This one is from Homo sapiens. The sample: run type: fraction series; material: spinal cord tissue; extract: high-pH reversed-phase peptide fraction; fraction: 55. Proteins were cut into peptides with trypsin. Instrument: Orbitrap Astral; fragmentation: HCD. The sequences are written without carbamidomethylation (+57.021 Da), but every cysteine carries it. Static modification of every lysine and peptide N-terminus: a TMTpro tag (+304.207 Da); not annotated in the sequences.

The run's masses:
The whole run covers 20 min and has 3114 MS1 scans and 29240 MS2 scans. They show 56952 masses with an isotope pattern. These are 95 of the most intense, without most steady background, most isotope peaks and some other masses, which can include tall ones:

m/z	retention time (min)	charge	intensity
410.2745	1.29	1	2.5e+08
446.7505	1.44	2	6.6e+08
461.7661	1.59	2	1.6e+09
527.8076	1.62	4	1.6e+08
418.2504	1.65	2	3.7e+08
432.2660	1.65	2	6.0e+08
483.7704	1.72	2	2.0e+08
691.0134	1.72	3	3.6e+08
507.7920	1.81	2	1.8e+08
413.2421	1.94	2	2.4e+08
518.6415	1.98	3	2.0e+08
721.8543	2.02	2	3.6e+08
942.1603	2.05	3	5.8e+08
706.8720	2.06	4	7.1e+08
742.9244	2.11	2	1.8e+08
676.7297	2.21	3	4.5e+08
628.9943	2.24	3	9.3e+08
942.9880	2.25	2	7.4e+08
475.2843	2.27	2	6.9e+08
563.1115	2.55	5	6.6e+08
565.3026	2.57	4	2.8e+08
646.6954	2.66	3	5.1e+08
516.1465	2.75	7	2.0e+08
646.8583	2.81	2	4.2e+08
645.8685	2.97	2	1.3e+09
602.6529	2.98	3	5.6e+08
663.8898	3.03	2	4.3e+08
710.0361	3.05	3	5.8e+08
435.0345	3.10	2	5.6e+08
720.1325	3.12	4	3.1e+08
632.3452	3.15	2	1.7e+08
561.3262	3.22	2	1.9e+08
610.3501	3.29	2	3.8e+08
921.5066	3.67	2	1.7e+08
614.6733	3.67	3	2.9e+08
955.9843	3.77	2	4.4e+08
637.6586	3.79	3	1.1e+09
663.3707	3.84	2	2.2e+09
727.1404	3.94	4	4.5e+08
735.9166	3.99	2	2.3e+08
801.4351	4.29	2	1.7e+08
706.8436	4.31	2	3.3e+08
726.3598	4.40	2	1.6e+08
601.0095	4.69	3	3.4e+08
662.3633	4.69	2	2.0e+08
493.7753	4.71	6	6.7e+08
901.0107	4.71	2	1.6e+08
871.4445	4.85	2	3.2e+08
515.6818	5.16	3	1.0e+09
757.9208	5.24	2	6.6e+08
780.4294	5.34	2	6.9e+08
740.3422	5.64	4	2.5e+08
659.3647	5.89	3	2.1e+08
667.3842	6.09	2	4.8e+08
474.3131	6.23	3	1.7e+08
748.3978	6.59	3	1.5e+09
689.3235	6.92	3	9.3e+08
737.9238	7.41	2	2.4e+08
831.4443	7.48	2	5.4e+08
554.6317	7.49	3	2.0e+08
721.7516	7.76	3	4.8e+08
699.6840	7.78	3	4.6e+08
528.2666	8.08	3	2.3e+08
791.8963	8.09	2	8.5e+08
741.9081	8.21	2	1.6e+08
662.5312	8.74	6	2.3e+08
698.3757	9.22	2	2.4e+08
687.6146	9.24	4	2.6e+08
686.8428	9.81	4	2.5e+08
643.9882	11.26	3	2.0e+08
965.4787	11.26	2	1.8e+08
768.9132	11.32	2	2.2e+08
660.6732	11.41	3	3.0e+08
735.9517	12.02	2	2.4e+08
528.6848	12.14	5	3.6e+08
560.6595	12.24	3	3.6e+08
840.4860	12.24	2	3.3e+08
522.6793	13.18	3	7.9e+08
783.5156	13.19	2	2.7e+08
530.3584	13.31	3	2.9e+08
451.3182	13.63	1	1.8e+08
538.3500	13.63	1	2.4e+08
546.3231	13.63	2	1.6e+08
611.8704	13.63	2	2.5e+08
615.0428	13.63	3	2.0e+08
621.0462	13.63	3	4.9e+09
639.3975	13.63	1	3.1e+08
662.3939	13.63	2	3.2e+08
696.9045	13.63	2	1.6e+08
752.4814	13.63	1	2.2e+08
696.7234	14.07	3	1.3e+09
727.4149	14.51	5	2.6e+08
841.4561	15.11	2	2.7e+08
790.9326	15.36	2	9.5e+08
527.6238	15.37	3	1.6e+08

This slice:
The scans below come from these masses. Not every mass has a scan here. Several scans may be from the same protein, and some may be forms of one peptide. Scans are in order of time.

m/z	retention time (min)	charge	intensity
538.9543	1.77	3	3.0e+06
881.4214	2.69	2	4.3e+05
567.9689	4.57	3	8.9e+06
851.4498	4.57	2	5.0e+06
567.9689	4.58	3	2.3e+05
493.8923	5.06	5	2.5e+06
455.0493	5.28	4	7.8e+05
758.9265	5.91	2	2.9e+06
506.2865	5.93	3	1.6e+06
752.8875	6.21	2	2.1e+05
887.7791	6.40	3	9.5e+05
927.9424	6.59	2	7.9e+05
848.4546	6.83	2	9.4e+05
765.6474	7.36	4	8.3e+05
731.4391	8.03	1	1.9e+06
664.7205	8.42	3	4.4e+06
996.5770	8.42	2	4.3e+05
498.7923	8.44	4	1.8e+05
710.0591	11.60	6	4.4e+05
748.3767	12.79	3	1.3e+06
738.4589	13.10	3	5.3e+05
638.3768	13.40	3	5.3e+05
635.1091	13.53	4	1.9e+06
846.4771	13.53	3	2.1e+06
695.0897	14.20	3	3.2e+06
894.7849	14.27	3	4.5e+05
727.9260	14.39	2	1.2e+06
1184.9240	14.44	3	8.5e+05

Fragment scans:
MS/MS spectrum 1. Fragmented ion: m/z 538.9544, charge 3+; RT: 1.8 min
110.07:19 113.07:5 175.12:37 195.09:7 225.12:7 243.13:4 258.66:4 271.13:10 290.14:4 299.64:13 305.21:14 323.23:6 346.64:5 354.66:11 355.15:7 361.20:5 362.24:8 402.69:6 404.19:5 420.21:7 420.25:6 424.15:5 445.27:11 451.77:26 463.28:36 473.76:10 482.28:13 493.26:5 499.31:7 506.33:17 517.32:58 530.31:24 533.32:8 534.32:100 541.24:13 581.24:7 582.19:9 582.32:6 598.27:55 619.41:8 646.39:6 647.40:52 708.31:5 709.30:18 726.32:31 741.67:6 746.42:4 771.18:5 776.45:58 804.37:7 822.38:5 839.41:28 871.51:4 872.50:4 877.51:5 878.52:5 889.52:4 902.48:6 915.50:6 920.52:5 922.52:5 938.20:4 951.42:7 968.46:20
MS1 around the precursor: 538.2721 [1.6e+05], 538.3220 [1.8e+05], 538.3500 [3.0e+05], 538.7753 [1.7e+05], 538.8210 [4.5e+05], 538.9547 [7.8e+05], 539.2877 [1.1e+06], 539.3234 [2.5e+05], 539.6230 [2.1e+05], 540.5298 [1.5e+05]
Proposed sequence: GTAIELQGHNDR (near certain)
Source protein: WD repeat and FYVE domain-containing protein 2 (WDFY2, Q96P53)
Peak annotations: 175.12 is y1 | 290.14 is y2 | 404.19 is y3 | 541.24 is y4 | 271.13 is y4²⁺ | 598.27 is y5 | 299.64 is y5²⁺ | 726.32 is y6 | 839.41 is y7 | 420.21 is y7²⁺ | 968.46 is y8 | 362.24 is b1 | 463.28 is b2 | 534.32 is b3 | 647.40 is b4 | 776.45 is b5 | 889.52 is b6 | 581.24 is y5-NH3 | 708.31 is y6-H2O | 709.30 is y6-NH3 | 354.66 is y6-H2O²⁺ | 355.15 is y6-NH3²⁺ | 822.38 is y7-NH3 | 951.42 is y8-NH3 | 445.27 is b2-H2O | 871.51 is b6-H2O | 506.33 is a3 | 619.41 is a4 | 195.09 is internal-GH | 225.12 is internal-IE-H2O | 243.13 is internal-IE | 424.15 is internal-GHND | 110.07 is imm. H | 305.21 is whole tag

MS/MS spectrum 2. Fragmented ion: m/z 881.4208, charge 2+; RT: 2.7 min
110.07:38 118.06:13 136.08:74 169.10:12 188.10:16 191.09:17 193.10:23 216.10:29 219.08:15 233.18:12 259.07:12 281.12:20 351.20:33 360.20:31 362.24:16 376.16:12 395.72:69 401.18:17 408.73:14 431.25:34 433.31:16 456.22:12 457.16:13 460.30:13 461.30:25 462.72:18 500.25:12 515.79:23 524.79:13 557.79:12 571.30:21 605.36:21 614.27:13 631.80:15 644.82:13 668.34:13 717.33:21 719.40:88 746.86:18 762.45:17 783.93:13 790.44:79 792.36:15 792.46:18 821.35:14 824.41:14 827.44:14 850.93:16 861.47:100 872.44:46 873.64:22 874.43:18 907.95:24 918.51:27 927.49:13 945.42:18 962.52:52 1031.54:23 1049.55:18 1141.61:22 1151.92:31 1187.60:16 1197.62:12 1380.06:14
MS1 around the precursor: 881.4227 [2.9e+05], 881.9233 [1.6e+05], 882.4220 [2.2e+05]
Proposed sequence: GVGSNAATSQM(ox)AGGYA (near certain)
Source protein: Plasmolipin (PLLP, Q9Y342)
Peak annotations: 362.24 is b1 | 461.30 is b2 | 605.36 is b4 | 719.40 is b5 | 790.44 is b6 | 861.47 is b7 | 962.52 is b8 | 1049.55 is b9 | 1031.54 is b9-H2O | 433.31 is a2 | 136.08 is imm. Y

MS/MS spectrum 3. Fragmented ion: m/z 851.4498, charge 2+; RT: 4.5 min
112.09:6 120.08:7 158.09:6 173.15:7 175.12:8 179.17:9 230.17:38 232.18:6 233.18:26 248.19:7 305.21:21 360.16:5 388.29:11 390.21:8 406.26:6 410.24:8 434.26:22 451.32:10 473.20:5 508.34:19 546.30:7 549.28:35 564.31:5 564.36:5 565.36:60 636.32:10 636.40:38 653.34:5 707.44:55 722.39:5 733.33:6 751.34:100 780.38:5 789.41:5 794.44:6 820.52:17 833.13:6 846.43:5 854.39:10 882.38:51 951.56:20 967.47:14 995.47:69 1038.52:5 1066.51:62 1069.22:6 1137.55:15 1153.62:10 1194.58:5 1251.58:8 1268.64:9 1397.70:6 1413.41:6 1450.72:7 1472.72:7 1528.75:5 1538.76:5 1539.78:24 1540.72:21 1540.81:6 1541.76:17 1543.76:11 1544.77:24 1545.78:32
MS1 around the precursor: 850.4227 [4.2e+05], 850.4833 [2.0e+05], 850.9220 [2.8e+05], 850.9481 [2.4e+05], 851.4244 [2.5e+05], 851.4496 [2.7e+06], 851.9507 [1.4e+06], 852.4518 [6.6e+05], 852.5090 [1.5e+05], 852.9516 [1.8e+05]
Proposed sequence: EDSDMLAAGGK (near certain)
Source protein: Reticulon-4 (RTN4, Q9NQC3)
Peak annotations: 451.32 is y1 | 508.34 is y2 | 565.36 is y3 | 636.40 is y4 | 707.44 is y5 | 820.52 is y6 | 951.56 is y7 | 1153.62 is y9 | 1268.64 is y10 | 434.26 is b1 | 549.28 is b2 | 636.32 is b3 | 751.34 is b4 | 882.38 is b5 | 995.47 is b6 | 1066.51 is b7 | 1137.55 is b8 | 1194.58 is b9 | 1251.58 is b10 | 733.33 is b4-H2O | 406.26 is a1 | 854.39 is a5 | 967.47 is a6 | 360.16 is internal-DML | 305.21 is whole tag

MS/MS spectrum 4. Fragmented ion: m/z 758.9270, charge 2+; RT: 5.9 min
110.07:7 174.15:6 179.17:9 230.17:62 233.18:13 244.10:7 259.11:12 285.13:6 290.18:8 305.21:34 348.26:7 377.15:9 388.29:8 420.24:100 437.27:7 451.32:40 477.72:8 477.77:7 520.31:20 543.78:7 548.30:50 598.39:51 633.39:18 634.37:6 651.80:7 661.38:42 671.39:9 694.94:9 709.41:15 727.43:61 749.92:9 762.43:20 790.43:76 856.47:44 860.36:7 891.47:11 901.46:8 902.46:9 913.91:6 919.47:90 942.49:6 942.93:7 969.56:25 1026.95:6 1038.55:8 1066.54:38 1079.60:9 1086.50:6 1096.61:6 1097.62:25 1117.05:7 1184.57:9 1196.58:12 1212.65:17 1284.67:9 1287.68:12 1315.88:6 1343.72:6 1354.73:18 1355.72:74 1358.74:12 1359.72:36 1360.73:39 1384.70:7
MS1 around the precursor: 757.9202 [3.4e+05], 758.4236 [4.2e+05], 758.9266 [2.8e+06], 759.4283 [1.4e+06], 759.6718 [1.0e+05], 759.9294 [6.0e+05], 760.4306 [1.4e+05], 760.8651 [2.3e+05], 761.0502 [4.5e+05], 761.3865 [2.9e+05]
Proposed sequence: DQLEEFK (toss-up); else DQIEEFK (toss-up)
Source protein: Myosin light chain 6B (MYL6B, P14649) (or a close relative)
Peak annotations (first sequence): 451.32 is y1 | 598.39 is y2 | 727.43 is y3 | 856.47 is y4 | 969.56 is y5 | 1097.62 is y6 | 420.24 is b1 | 548.30 is b2 | 661.38 is b3 | 790.43 is b4 | 919.47 is b5 | 1066.54 is b6 | 709.41 is y3-H2O | 1079.60 is y6-H2O | 901.46 is b5-H2O | 902.46 is b5-NH3 | 520.31 is a2 | 633.39 is a3 | 762.43 is a4 | 891.47 is a5 | 749.92 is prec-H2O²⁺ | 305.21 is whole tag

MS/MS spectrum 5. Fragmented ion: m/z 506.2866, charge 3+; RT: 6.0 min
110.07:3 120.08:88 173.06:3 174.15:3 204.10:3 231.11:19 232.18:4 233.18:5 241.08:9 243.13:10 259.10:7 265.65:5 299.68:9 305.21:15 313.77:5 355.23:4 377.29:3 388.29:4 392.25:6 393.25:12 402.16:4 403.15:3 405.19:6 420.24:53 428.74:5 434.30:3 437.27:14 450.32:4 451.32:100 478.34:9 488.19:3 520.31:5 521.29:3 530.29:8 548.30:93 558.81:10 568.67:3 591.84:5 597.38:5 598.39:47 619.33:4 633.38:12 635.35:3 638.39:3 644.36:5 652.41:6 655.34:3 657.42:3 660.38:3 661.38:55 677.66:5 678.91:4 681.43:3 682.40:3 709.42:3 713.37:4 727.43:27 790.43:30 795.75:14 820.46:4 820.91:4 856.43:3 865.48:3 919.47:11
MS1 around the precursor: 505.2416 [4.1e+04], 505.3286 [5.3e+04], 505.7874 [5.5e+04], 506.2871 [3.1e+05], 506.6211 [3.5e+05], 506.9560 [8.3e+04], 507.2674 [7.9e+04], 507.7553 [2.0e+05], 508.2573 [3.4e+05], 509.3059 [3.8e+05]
Proposed sequence: DQLEEFK (toss-up); else DQIEEFK (toss-up)
Source protein: Myosin light chain 6B (MYL6B, P14649) (or a close relative)
Peak annotations (first sequence): 451.32 is y1 | 598.39 is y2 | 727.43 is y3 | 428.74 is y4²⁺ | 420.24 is b1 | 548.30 is b2 | 661.38 is b3 | 790.43 is b4 | 919.47 is b5 | 434.30 is y1-NH3 | 709.42 is y3-H2O | 530.29 is b2-H2O | 644.36 is b3-NH3 | 392.25 is a1 | 520.31 is a2 | 633.38 is a3 | 243.13 is internal-LE | 120.08 is imm. F | 305.21 is whole tag

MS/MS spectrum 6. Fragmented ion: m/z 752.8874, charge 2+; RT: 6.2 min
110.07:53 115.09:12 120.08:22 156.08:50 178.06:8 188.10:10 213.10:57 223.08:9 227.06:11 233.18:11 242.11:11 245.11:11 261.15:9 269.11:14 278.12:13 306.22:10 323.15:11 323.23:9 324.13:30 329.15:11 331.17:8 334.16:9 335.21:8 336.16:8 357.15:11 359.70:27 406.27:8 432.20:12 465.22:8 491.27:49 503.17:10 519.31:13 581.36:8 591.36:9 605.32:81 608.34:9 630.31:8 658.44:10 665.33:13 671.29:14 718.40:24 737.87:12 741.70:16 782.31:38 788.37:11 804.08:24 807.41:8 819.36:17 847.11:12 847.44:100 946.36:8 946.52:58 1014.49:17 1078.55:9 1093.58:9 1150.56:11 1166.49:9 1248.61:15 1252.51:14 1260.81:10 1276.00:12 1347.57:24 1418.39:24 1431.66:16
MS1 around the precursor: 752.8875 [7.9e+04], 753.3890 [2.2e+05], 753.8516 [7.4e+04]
Proposed sequence: ADNIEVFAQGH (near certain)
Source protein: Tripeptidyl-peptidase 2 (TPP2, P29144)
Peak annotations: 156.08 is y1 | 213.10 is y2 | 1014.49 is y9 | 491.27 is b2 | 605.32 is b3 | 718.40 is b4 | 847.44 is b5 | 946.52 is b6 | 1093.58 is b7 | 323.15 is y3-H2O | 324.13 is y3-NH3 | 110.07 is imm. H | 120.08 is imm. F

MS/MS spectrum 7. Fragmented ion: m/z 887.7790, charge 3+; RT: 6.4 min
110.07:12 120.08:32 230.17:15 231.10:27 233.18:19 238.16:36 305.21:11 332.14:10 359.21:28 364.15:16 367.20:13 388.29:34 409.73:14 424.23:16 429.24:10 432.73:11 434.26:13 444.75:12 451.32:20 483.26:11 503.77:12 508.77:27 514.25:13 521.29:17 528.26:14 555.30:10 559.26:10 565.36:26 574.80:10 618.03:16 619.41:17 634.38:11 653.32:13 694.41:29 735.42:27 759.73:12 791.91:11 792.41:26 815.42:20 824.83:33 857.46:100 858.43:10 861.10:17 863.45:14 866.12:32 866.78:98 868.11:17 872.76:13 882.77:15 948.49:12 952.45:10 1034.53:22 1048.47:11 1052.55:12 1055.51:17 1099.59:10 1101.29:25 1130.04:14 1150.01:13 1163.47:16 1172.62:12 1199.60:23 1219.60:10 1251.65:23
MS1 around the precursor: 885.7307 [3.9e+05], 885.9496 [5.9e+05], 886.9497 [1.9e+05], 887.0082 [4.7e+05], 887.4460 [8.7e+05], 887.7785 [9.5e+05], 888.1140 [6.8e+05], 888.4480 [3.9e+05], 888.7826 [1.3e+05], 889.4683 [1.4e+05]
Proposed sequence: ESLTETSFESM(ox)IEYENK (very likely)
Source protein: Reticulon-4 (RTN4, Q9NQC3)
Peak annotations: 451.32 is y1 | 565.36 is y2 | 694.41 is y3 | 857.46 is y4 | 429.24 is y4²⁺ | 1099.59 is y6 | 434.26 is b1 | 521.29 is b2 | 634.38 is b3 | 735.42 is b4 | 1052.55 is b7 | 1199.60 is b8 | 1034.53 is b7-H2O | 332.14 is internal-TET | 364.15 is internal-SFE | 120.08 is imm. F | 305.21 is whole tag

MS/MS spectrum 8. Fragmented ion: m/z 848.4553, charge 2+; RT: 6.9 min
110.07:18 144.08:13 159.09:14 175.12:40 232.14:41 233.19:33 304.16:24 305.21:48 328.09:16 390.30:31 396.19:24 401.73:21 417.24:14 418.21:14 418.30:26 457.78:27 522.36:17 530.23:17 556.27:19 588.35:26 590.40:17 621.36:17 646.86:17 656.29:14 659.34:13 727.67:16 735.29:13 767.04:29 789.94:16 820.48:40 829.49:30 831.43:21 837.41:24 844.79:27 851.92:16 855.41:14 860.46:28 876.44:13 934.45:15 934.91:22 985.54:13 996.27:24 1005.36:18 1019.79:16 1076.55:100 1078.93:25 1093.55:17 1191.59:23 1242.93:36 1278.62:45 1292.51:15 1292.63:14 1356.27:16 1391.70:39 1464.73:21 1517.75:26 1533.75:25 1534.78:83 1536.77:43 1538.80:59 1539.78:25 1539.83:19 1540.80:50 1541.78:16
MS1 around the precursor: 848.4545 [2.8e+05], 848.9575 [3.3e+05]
Proposed sequence: LSDSIAATSELER (near certain)
Source protein: Thyroid receptor-interacting protein 11 (TRIP11, Q15643)
Peak annotations: 175.12 is y1 | 304.16 is y2 | 417.24 is y3 | 876.44 is y8 | 1076.55 is y10 | 1191.59 is y11 | 1278.62 is y12 | 418.30 is b1 | 820.48 is b5 | 390.30 is a1 | 305.21 is whole tag

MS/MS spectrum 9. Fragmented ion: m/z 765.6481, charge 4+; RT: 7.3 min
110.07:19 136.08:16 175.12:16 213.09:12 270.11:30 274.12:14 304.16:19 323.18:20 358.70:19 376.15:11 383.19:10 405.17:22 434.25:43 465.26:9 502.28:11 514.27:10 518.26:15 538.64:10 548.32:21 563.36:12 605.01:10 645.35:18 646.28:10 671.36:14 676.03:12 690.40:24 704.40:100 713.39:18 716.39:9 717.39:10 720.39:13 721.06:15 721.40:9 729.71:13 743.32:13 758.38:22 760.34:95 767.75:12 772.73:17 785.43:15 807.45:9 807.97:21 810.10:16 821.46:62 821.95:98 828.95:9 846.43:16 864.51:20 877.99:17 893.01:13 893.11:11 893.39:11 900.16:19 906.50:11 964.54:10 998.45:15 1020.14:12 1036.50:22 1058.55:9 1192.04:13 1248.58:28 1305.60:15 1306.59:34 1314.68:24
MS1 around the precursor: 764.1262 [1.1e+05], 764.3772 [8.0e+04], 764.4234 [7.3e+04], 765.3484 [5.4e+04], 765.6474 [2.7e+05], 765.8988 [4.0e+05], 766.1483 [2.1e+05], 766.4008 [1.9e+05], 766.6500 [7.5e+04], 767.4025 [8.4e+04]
Proposed sequence: EPNAEVPRPIPHIGPDYIPTEEER (near certain)
Source protein: OCIA domain-containing protein 1 (OCIAD1, Q9NX40)
Peak annotations: 175.12 is y1 | 304.16 is y2 | 760.34 is y6 | 1036.50 is y8 | 1248.58 is y10 | 1305.60 is y11 | 1058.55 is y18²⁺ | 434.25 is b1 | 645.35 is b3 | 716.39 is b4 | 704.40 is b10²⁺ | 821.46 is b12²⁺ | 877.99 is b13²⁺ | 906.50 is b14²⁺ | 729.71 is b17³⁺ | 743.32 is y6-NH3 | 213.09 is internal-PD | 270.11 is internal-GPD | 376.15 is internal-PDY | 383.19 is internal-IGPD | 110.07 is imm. H | 136.08 is imm. Y

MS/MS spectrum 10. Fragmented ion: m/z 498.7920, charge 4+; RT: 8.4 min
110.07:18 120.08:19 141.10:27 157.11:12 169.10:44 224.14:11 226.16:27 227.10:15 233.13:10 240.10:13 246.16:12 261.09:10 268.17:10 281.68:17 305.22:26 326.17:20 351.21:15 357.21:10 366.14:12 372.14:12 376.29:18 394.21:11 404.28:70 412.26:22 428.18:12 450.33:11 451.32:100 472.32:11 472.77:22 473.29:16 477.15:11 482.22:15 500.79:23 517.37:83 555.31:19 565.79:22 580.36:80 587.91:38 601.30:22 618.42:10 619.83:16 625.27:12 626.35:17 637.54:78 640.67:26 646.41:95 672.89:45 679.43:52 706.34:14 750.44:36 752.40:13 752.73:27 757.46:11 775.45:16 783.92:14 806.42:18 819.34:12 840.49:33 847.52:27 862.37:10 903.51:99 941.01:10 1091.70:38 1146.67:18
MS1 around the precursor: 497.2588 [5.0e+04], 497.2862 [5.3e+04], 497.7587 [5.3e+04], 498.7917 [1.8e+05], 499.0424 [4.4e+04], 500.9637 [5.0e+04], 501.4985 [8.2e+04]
Proposed sequence: VIEEQLEPAVEK (near certain)
Source protein: Leucine-rich PPR motif-containing protein, mitochondrial (LRPPRC, P42704)
Peak annotations: 451.32 is y1 | 226.16 is y1²⁺ | 580.36 is y2 | 679.43 is y3 | 847.52 is y5 | 404.28 is b1 | 517.37 is b2 | 646.41 is b3 | 775.45 is b4 | 903.51 is b5 | 141.10 is internal-PA-CO | 169.10 is internal-PA | 227.10 is internal-EP | 305.22 is whole tag

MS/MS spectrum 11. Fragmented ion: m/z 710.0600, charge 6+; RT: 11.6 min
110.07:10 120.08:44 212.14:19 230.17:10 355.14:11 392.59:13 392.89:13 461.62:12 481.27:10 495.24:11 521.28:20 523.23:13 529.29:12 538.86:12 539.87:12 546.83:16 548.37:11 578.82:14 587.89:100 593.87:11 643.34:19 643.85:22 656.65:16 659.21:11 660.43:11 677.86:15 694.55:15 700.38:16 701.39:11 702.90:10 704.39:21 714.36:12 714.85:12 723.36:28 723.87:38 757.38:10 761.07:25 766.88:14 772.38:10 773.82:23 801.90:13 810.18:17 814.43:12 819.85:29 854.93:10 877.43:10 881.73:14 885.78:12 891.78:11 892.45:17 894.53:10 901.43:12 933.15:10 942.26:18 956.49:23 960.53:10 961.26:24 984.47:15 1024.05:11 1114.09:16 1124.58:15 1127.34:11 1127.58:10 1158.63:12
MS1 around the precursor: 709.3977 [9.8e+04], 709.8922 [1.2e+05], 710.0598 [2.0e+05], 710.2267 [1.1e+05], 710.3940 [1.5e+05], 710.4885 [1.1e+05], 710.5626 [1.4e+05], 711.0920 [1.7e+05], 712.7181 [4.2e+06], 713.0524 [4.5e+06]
Proposed sequence: KCCVECPPCPAPPVAGPSVFLFPPKPK with an M+2 precursor (very likely)
Source protein: Immunoglobulin heavy constant gamma 2 (IGHG2, P01859)
Peak annotations: 548.37 is y2 | 587.89 is y5²⁺ | 529.29 is b3²⁺ | 578.82 is b4²⁺ | 643.34 is b5²⁺ | 723.36 is b6²⁺ | 984.47 is b11²⁺ | 714.36 is b6-H2O²⁺ | 714.85 is b6-NH3²⁺ | 355.14 is internal-CPP | 523.23 is internal-PPCPA | 120.08 is imm. F | 643.85 is b5²⁺ iso1 | 723.87 is b6²⁺ iso1

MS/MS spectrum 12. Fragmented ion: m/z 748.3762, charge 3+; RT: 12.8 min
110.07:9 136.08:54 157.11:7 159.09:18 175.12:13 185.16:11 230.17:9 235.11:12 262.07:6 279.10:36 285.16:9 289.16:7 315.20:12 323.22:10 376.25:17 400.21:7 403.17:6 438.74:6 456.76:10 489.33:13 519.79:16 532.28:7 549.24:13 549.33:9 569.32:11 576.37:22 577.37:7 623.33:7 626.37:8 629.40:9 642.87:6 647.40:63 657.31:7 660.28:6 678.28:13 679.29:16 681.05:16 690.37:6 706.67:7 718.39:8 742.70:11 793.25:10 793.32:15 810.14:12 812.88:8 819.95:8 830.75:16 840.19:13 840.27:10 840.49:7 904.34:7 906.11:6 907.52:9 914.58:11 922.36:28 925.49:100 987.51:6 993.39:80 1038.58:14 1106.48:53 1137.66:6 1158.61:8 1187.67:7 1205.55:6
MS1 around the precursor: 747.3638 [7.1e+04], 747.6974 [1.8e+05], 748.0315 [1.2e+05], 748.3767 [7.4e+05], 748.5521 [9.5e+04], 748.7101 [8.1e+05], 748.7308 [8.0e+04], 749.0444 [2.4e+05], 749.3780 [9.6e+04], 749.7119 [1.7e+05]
Proposed sequence: ALSAYDLVLAEDEEMNR (near certain)
Source protein: Guanine nucleotide-binding protein G(i) subunit alpha-2 (GNAI2, P04899)
Peak annotations: 175.12 is y1 | 289.16 is y2 | 549.24 is y4 | 678.28 is y5 | 793.32 is y6 | 922.36 is y7 | 993.39 is y8 | 1106.48 is y9 | 1205.55 is y10 | 376.25 is b1 | 489.33 is b2 | 576.37 is b3 | 647.40 is b4 | 925.49 is b6 | 1038.58 is b7 | 1137.66 is b8 | 157.11 is y1-H2O | 403.17 is y3-NH3 | 660.28 is y5-H2O | 904.34 is y7-H2O | 629.40 is b4-H2O | 742.70 is prec-NH3³⁺ | 235.11 is internal-AY | 279.10 is internal-YD | 136.08 is imm. Y

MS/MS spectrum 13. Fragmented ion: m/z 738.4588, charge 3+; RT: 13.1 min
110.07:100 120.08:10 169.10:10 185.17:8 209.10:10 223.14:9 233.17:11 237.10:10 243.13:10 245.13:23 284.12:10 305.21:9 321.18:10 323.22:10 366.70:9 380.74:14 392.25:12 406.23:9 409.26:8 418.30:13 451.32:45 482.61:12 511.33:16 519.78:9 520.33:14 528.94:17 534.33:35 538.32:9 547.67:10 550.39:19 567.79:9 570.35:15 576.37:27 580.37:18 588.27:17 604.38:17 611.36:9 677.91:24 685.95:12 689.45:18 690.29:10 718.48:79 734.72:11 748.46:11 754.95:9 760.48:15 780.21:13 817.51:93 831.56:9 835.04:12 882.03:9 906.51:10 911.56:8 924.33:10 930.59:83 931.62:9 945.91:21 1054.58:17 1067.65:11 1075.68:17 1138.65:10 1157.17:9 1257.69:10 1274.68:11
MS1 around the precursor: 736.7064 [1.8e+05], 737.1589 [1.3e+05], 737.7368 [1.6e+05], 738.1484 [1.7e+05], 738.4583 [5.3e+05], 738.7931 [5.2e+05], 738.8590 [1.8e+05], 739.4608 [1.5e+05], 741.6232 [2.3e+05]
Proposed sequence: SLALAGIHAPFLPAVK (near certain)
Source protein: BAI1-associated protein 3 (BAIAP3, O94812)
Peak annotations: 451.32 is y1 | 550.39 is y2 | 718.48 is y4 | 831.56 is y5 | 1075.68 is y7 | 911.56 is y15²⁺ | 392.25 is b1 | 576.37 is b3 | 689.45 is b4 | 760.48 is b5 | 817.51 is b6 | 930.59 is b7 | 1067.65 is b8 | 534.33 is b8²⁺ | 748.46 is b12²⁺ | 882.03 is b15²⁺ | 169.10 is internal-AP | 209.10 is internal-HA | 245.13 is internal-PF | 110.07 is imm. H | 120.08 is imm. F | 305.21 is whole tag

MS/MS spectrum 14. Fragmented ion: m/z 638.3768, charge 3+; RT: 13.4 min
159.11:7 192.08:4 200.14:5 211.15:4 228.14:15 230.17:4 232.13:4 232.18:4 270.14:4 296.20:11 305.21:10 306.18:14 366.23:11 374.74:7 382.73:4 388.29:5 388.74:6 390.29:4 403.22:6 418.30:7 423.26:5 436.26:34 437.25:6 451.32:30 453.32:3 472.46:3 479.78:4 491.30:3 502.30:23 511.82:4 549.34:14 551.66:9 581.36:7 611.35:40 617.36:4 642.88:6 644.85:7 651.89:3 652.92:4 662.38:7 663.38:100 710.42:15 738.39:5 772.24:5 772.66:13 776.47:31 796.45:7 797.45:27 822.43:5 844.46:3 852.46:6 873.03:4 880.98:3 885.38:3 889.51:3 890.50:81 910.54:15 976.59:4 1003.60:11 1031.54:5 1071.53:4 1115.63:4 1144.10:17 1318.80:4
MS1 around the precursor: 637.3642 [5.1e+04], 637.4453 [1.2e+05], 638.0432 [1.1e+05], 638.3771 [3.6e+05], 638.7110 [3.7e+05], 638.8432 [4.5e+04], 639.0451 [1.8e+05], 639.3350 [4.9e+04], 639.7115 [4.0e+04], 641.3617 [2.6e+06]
Proposed sequence: MININILSVCK (near certain)
Source protein: Very-long-chain 3-oxoacyl-CoA reductase (HSD17B12, Q53GQ0)
Peak annotations: 451.32 is y1 | 611.35 is y2 | 306.18 is y2²⁺ | 710.42 is y3 | 797.45 is y4 | 910.54 is y5 | 436.26 is b1 | 549.34 is b2 | 663.38 is b3 | 776.47 is b4 | 890.50 is b5 | 1003.60 is b6 | 617.36 is y8-NH3²⁺ | 200.14 is internal-IN-CO | 228.14 is internal-IN | 305.21 is whole tag

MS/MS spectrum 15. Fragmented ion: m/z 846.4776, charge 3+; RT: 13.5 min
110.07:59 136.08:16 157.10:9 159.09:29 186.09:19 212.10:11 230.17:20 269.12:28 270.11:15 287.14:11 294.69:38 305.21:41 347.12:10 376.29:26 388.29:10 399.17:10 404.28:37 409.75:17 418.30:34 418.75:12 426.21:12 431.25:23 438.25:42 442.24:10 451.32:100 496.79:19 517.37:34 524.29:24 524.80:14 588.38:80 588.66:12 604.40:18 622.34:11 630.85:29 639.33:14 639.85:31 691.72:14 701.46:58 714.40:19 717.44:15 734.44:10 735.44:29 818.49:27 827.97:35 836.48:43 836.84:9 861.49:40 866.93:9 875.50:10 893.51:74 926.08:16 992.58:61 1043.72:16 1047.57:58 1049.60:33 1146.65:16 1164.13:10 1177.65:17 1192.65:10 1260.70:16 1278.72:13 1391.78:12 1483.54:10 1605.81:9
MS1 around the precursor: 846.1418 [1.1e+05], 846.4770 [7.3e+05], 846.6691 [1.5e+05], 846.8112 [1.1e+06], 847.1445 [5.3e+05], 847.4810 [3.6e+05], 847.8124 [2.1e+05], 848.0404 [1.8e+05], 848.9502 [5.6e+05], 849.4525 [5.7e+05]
Proposed sequence: VLSMTGVGQTLVWCLHK (near certain)
Source protein: GTP cyclohydrolase 1 feedback regulatory protein (GCHFR, P30047)
Peak annotations: 451.32 is y1 | 588.38 is y2 | 294.69 is y2²⁺ | 701.46 is y3 | 861.49 is y4 | 431.25 is y4²⁺ | 1047.57 is y5 | 524.29 is y5²⁺ | 1146.65 is y6 | 404.28 is b1 | 517.37 is b2 | 604.40 is b3 | 735.44 is b4 | 836.48 is b5 | 893.51 is b6 | 992.58 is b7 | 1049.60 is b8 | 1177.65 is b9 | 1278.72 is b10 | 1391.78 is b11 | 875.50 is b6-H2O | 1260.70 is b10-H2O | 376.29 is a1 | 157.10 is internal-GV | 186.09 is internal-GQ | 269.12 is internal-GQT-H2O | 287.14 is internal-GQT | 347.12 is internal-WC | 110.07 is imm. H | 159.09 is imm. W | 305.21 is whole tag

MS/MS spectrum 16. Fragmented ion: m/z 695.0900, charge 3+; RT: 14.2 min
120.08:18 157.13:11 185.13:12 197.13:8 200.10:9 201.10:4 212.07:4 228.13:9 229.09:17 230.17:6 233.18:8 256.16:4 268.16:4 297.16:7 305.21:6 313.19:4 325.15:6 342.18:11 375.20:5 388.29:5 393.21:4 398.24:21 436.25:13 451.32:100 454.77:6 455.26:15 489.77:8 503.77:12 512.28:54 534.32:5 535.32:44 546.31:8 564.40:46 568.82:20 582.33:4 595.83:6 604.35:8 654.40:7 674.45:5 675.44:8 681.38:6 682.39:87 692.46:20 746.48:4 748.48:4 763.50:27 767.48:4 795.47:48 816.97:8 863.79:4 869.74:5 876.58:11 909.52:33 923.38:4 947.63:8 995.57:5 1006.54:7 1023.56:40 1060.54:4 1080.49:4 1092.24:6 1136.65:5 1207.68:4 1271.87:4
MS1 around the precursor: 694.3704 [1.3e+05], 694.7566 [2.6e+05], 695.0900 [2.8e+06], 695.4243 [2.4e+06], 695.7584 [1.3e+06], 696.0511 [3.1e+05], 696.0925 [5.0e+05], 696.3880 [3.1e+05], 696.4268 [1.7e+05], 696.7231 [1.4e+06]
Proposed sequence: MVFINNIALAQIK (near certain)
Source protein: Leucine-rich PPR motif-containing protein, mitochondrial (LRPPRC, P42704)
Peak annotations: 451.32 is y1 | 564.40 is y2 | 692.46 is y3 | 763.50 is y4 | 876.58 is y5 | 947.63 is y6 | 436.25 is b1 | 535.32 is b2 | 682.39 is b3 | 795.47 is b4 | 909.52 is b5 | 1023.56 is b6 | 1136.65 is b7 | 1207.68 is b8 | 674.45 is y3-H2O | 675.44 is y3-NH3 | 746.48 is y4-NH3 | 1006.54 is b6-NH3 | 654.40 is a3 | 767.48 is a4 | 995.57 is a6 | 157.13 is internal-IA-CO | 185.13 is internal-IA | 200.10 is internal-AQ | 201.10 is internal-NN-CO | 228.13 is internal-IN | 229.09 is internal-NN | 256.16 is internal-ALA | 313.19 is internal-LAQ | 342.18 is internal-INN | 375.20 is internal-FIN | 455.26 is internal-INNI | 120.08 is imm. F | 305.21 is whole tag

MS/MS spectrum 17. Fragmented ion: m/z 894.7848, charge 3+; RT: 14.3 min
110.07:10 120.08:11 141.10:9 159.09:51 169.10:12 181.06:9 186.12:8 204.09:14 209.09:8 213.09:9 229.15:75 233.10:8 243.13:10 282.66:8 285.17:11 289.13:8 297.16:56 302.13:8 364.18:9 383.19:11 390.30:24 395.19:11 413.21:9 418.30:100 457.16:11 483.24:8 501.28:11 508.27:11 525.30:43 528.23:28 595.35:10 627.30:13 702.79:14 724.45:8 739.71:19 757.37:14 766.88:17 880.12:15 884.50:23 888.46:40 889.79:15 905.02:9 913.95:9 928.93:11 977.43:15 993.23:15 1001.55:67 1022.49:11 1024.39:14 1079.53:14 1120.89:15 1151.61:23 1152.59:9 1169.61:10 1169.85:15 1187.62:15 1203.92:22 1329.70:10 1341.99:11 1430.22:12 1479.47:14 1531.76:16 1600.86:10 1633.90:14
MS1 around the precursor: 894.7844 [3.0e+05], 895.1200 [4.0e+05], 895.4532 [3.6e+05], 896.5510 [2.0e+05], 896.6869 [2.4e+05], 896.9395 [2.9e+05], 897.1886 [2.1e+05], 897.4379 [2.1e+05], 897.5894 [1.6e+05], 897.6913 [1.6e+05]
Proposed sequence: IPEDEIWQSEPESVDVPAQPI (very likely)
Source protein: Amine oxidase [flavin-containing] B (MAOB, P27338)
Peak annotations: 229.15 is y2 | 525.30 is y5 | 418.30 is b1 | 888.46 is b5 | 1001.55 is b6 | 1187.62 is b7 | 1531.76 is b10 | 508.27 is y5-NH3 | 1169.61 is b7-H2O | 390.30 is a1 | 141.10 is internal-PA-CO | 169.10 is internal-PA | 243.13 is internal-EI | 297.16 is internal-PAQ | 302.13 is internal-SVD | 413.21 is internal-PESV | 528.23 is internal-PESVD | 159.09 is imm. W

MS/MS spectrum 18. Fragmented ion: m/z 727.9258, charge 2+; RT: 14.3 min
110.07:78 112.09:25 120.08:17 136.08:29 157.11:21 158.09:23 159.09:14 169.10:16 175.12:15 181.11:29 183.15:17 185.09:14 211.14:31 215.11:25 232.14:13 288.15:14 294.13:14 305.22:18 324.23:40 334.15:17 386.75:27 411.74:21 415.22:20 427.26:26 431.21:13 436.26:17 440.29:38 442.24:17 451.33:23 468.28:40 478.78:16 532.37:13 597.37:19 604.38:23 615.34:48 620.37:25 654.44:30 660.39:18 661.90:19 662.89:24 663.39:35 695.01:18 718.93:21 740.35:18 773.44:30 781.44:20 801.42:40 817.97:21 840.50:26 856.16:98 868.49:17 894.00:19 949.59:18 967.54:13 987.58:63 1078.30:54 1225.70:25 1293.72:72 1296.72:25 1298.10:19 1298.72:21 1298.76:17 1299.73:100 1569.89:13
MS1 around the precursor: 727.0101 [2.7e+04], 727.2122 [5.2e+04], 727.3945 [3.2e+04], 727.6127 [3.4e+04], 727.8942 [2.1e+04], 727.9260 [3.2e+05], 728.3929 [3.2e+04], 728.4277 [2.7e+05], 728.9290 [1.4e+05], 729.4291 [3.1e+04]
Proposed sequence: YFWPLLVGR (near certain)
Source protein: Leucine-rich PPR motif-containing protein, mitochondrial (LRPPRC, P42704)
Peak annotations: 175.12 is y1 | 232.14 is y2 | 654.44 is y6 | 840.50 is y7 | 987.58 is y8 | 468.28 is b1 | 615.34 is b2 | 801.42 is b3 | 157.11 is y1-H2O | 158.09 is y1-NH3 | 215.11 is y2-NH3 | 427.26 is y4-NH3 | 440.29 is a1 | 773.44 is a3 | 718.93 is prec-H2O²⁺ | 324.23 is internal-PLL | 431.21 is internal-FWP | 112.09 is imm. R-NH3 | 120.08 is imm. F | 136.08 is imm. Y | 159.09 is imm. W

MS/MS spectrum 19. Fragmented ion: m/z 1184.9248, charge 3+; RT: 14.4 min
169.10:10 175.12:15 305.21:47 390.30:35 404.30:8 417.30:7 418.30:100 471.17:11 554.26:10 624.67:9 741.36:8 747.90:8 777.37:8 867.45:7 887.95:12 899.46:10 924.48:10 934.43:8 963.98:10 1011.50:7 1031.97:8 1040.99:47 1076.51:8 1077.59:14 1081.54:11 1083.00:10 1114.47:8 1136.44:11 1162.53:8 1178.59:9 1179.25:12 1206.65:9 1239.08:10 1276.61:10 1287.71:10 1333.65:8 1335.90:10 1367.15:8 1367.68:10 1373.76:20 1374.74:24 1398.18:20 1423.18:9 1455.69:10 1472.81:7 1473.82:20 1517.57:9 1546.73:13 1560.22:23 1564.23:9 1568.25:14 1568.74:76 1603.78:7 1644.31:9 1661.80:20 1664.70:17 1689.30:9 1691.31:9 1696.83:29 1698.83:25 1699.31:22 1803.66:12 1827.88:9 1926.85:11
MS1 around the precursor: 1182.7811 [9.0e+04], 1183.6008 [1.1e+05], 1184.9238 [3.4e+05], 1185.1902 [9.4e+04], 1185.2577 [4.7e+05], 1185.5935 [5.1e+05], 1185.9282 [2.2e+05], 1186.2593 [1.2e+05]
Proposed sequence: IPEDEIWQSEPESVDVPAQPITTTFLER and a sodium ion in place of a proton (+21.982 Da), position not fixed by the fragments (toss-up)
Source protein: Amine oxidase [flavin-containing] B (MAOB, P27338), if the peptide is right
Peak annotations: 175.12 is y1 | 867.45 is y7 | 1077.59 is y9 | 1373.76 is y12 | 1472.81 is y13 | 1011.50 is y18²⁺ | 1276.61 is y22²⁺ | 1568.25 is y27²⁺ | 418.30 is b1 | 390.30 is a1 | 1179.25 is prec-NH3³⁺ | 471.17 is internal-PEDE | 305.21 is whole tag

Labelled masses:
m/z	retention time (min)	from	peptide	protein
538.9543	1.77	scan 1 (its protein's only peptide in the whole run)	GTAIELQGHNDR	WDFY2 (rests on one peptide)
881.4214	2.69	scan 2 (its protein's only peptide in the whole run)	GVGSNAATSQM(ox)AGGYA	PLLP (rests on one peptide)
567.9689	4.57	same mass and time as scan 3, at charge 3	EDSDMLAAGGK	RTN4
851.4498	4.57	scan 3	EDSDMLAAGGK	RTN4
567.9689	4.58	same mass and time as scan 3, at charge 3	EDSDMLAAGGK	RTN4
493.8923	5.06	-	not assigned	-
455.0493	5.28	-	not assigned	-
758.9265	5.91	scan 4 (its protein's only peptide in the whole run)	DQLEEFK (I or L uncertain)	MYL6B (or a close relative) (rests on one peptide)
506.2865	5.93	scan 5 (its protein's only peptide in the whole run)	DQLEEFK (I or L uncertain)	MYL6B (or a close relative) (rests on one peptide)
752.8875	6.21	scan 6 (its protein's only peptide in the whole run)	ADNIEVFAQGH	TPP2 (rests on one peptide)
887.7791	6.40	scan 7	ESLTETSFESM(ox)IEYENK	RTN4
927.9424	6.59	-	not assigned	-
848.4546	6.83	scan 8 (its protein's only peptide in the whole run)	LSDSIAATSELER	TRIP11 (rests on one peptide)
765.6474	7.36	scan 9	EPNAEVPRPIPHIGPDYIPTEEER	OCIAD1
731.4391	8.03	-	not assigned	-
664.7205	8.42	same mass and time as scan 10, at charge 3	VIEEQLEPAVEK	LRPPRC
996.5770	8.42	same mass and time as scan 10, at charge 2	VIEEQLEPAVEK	LRPPRC
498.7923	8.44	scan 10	VIEEQLEPAVEK	LRPPRC
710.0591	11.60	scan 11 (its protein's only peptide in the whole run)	KCCVECPPCPAPPVAGPSVFLFPPKPK with an M+2 precursor	IGHG2 (rests on one peptide)
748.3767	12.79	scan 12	ALSAYDLVLAEDEEMNR	GNAI2
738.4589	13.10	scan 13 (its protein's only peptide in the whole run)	SLALAGIHAPFLPAVK	BAIAP3 (rests on one peptide)
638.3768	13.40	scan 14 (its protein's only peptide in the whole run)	MININILSVCK	HSD17B12 (rests on one peptide)
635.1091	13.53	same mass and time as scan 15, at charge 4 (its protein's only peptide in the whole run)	VLSMTGVGQTLVWCLHK	GCHFR (rests on one peptide)
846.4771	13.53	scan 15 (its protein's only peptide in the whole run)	VLSMTGVGQTLVWCLHK	GCHFR (rests on one peptide)
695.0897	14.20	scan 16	MVFINNIALAQIK	LRPPRC
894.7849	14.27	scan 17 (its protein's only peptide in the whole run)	IPEDEIWQSEPESVDVPAQPI	MAOB (rests on one peptide)
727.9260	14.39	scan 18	YFWPLLVGR	LRPPRC
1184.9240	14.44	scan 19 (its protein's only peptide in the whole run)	IPEDEIWQSEPESVDVPAQPITTTFLER plus a sodium ion in place of a proton (+21.982 Da), site not determined (only a guess)	MAOB, if the peptide is right (rests on one peptide)

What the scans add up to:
- Scans 3 and 7: 2 peptides of Reticulon-4 (RTN4, Q9NQC3). These scans cover residues 401-411 and 769-785 of its 1192 residues.
- Scans 10, 16 and 18: 3 peptides of Leucine-rich PPR motif-containing protein, mitochondrial (LRPPRC, P42704). These scans cover residues 441-449, 1177-1189 and 1225-1236 of its 1394 residues.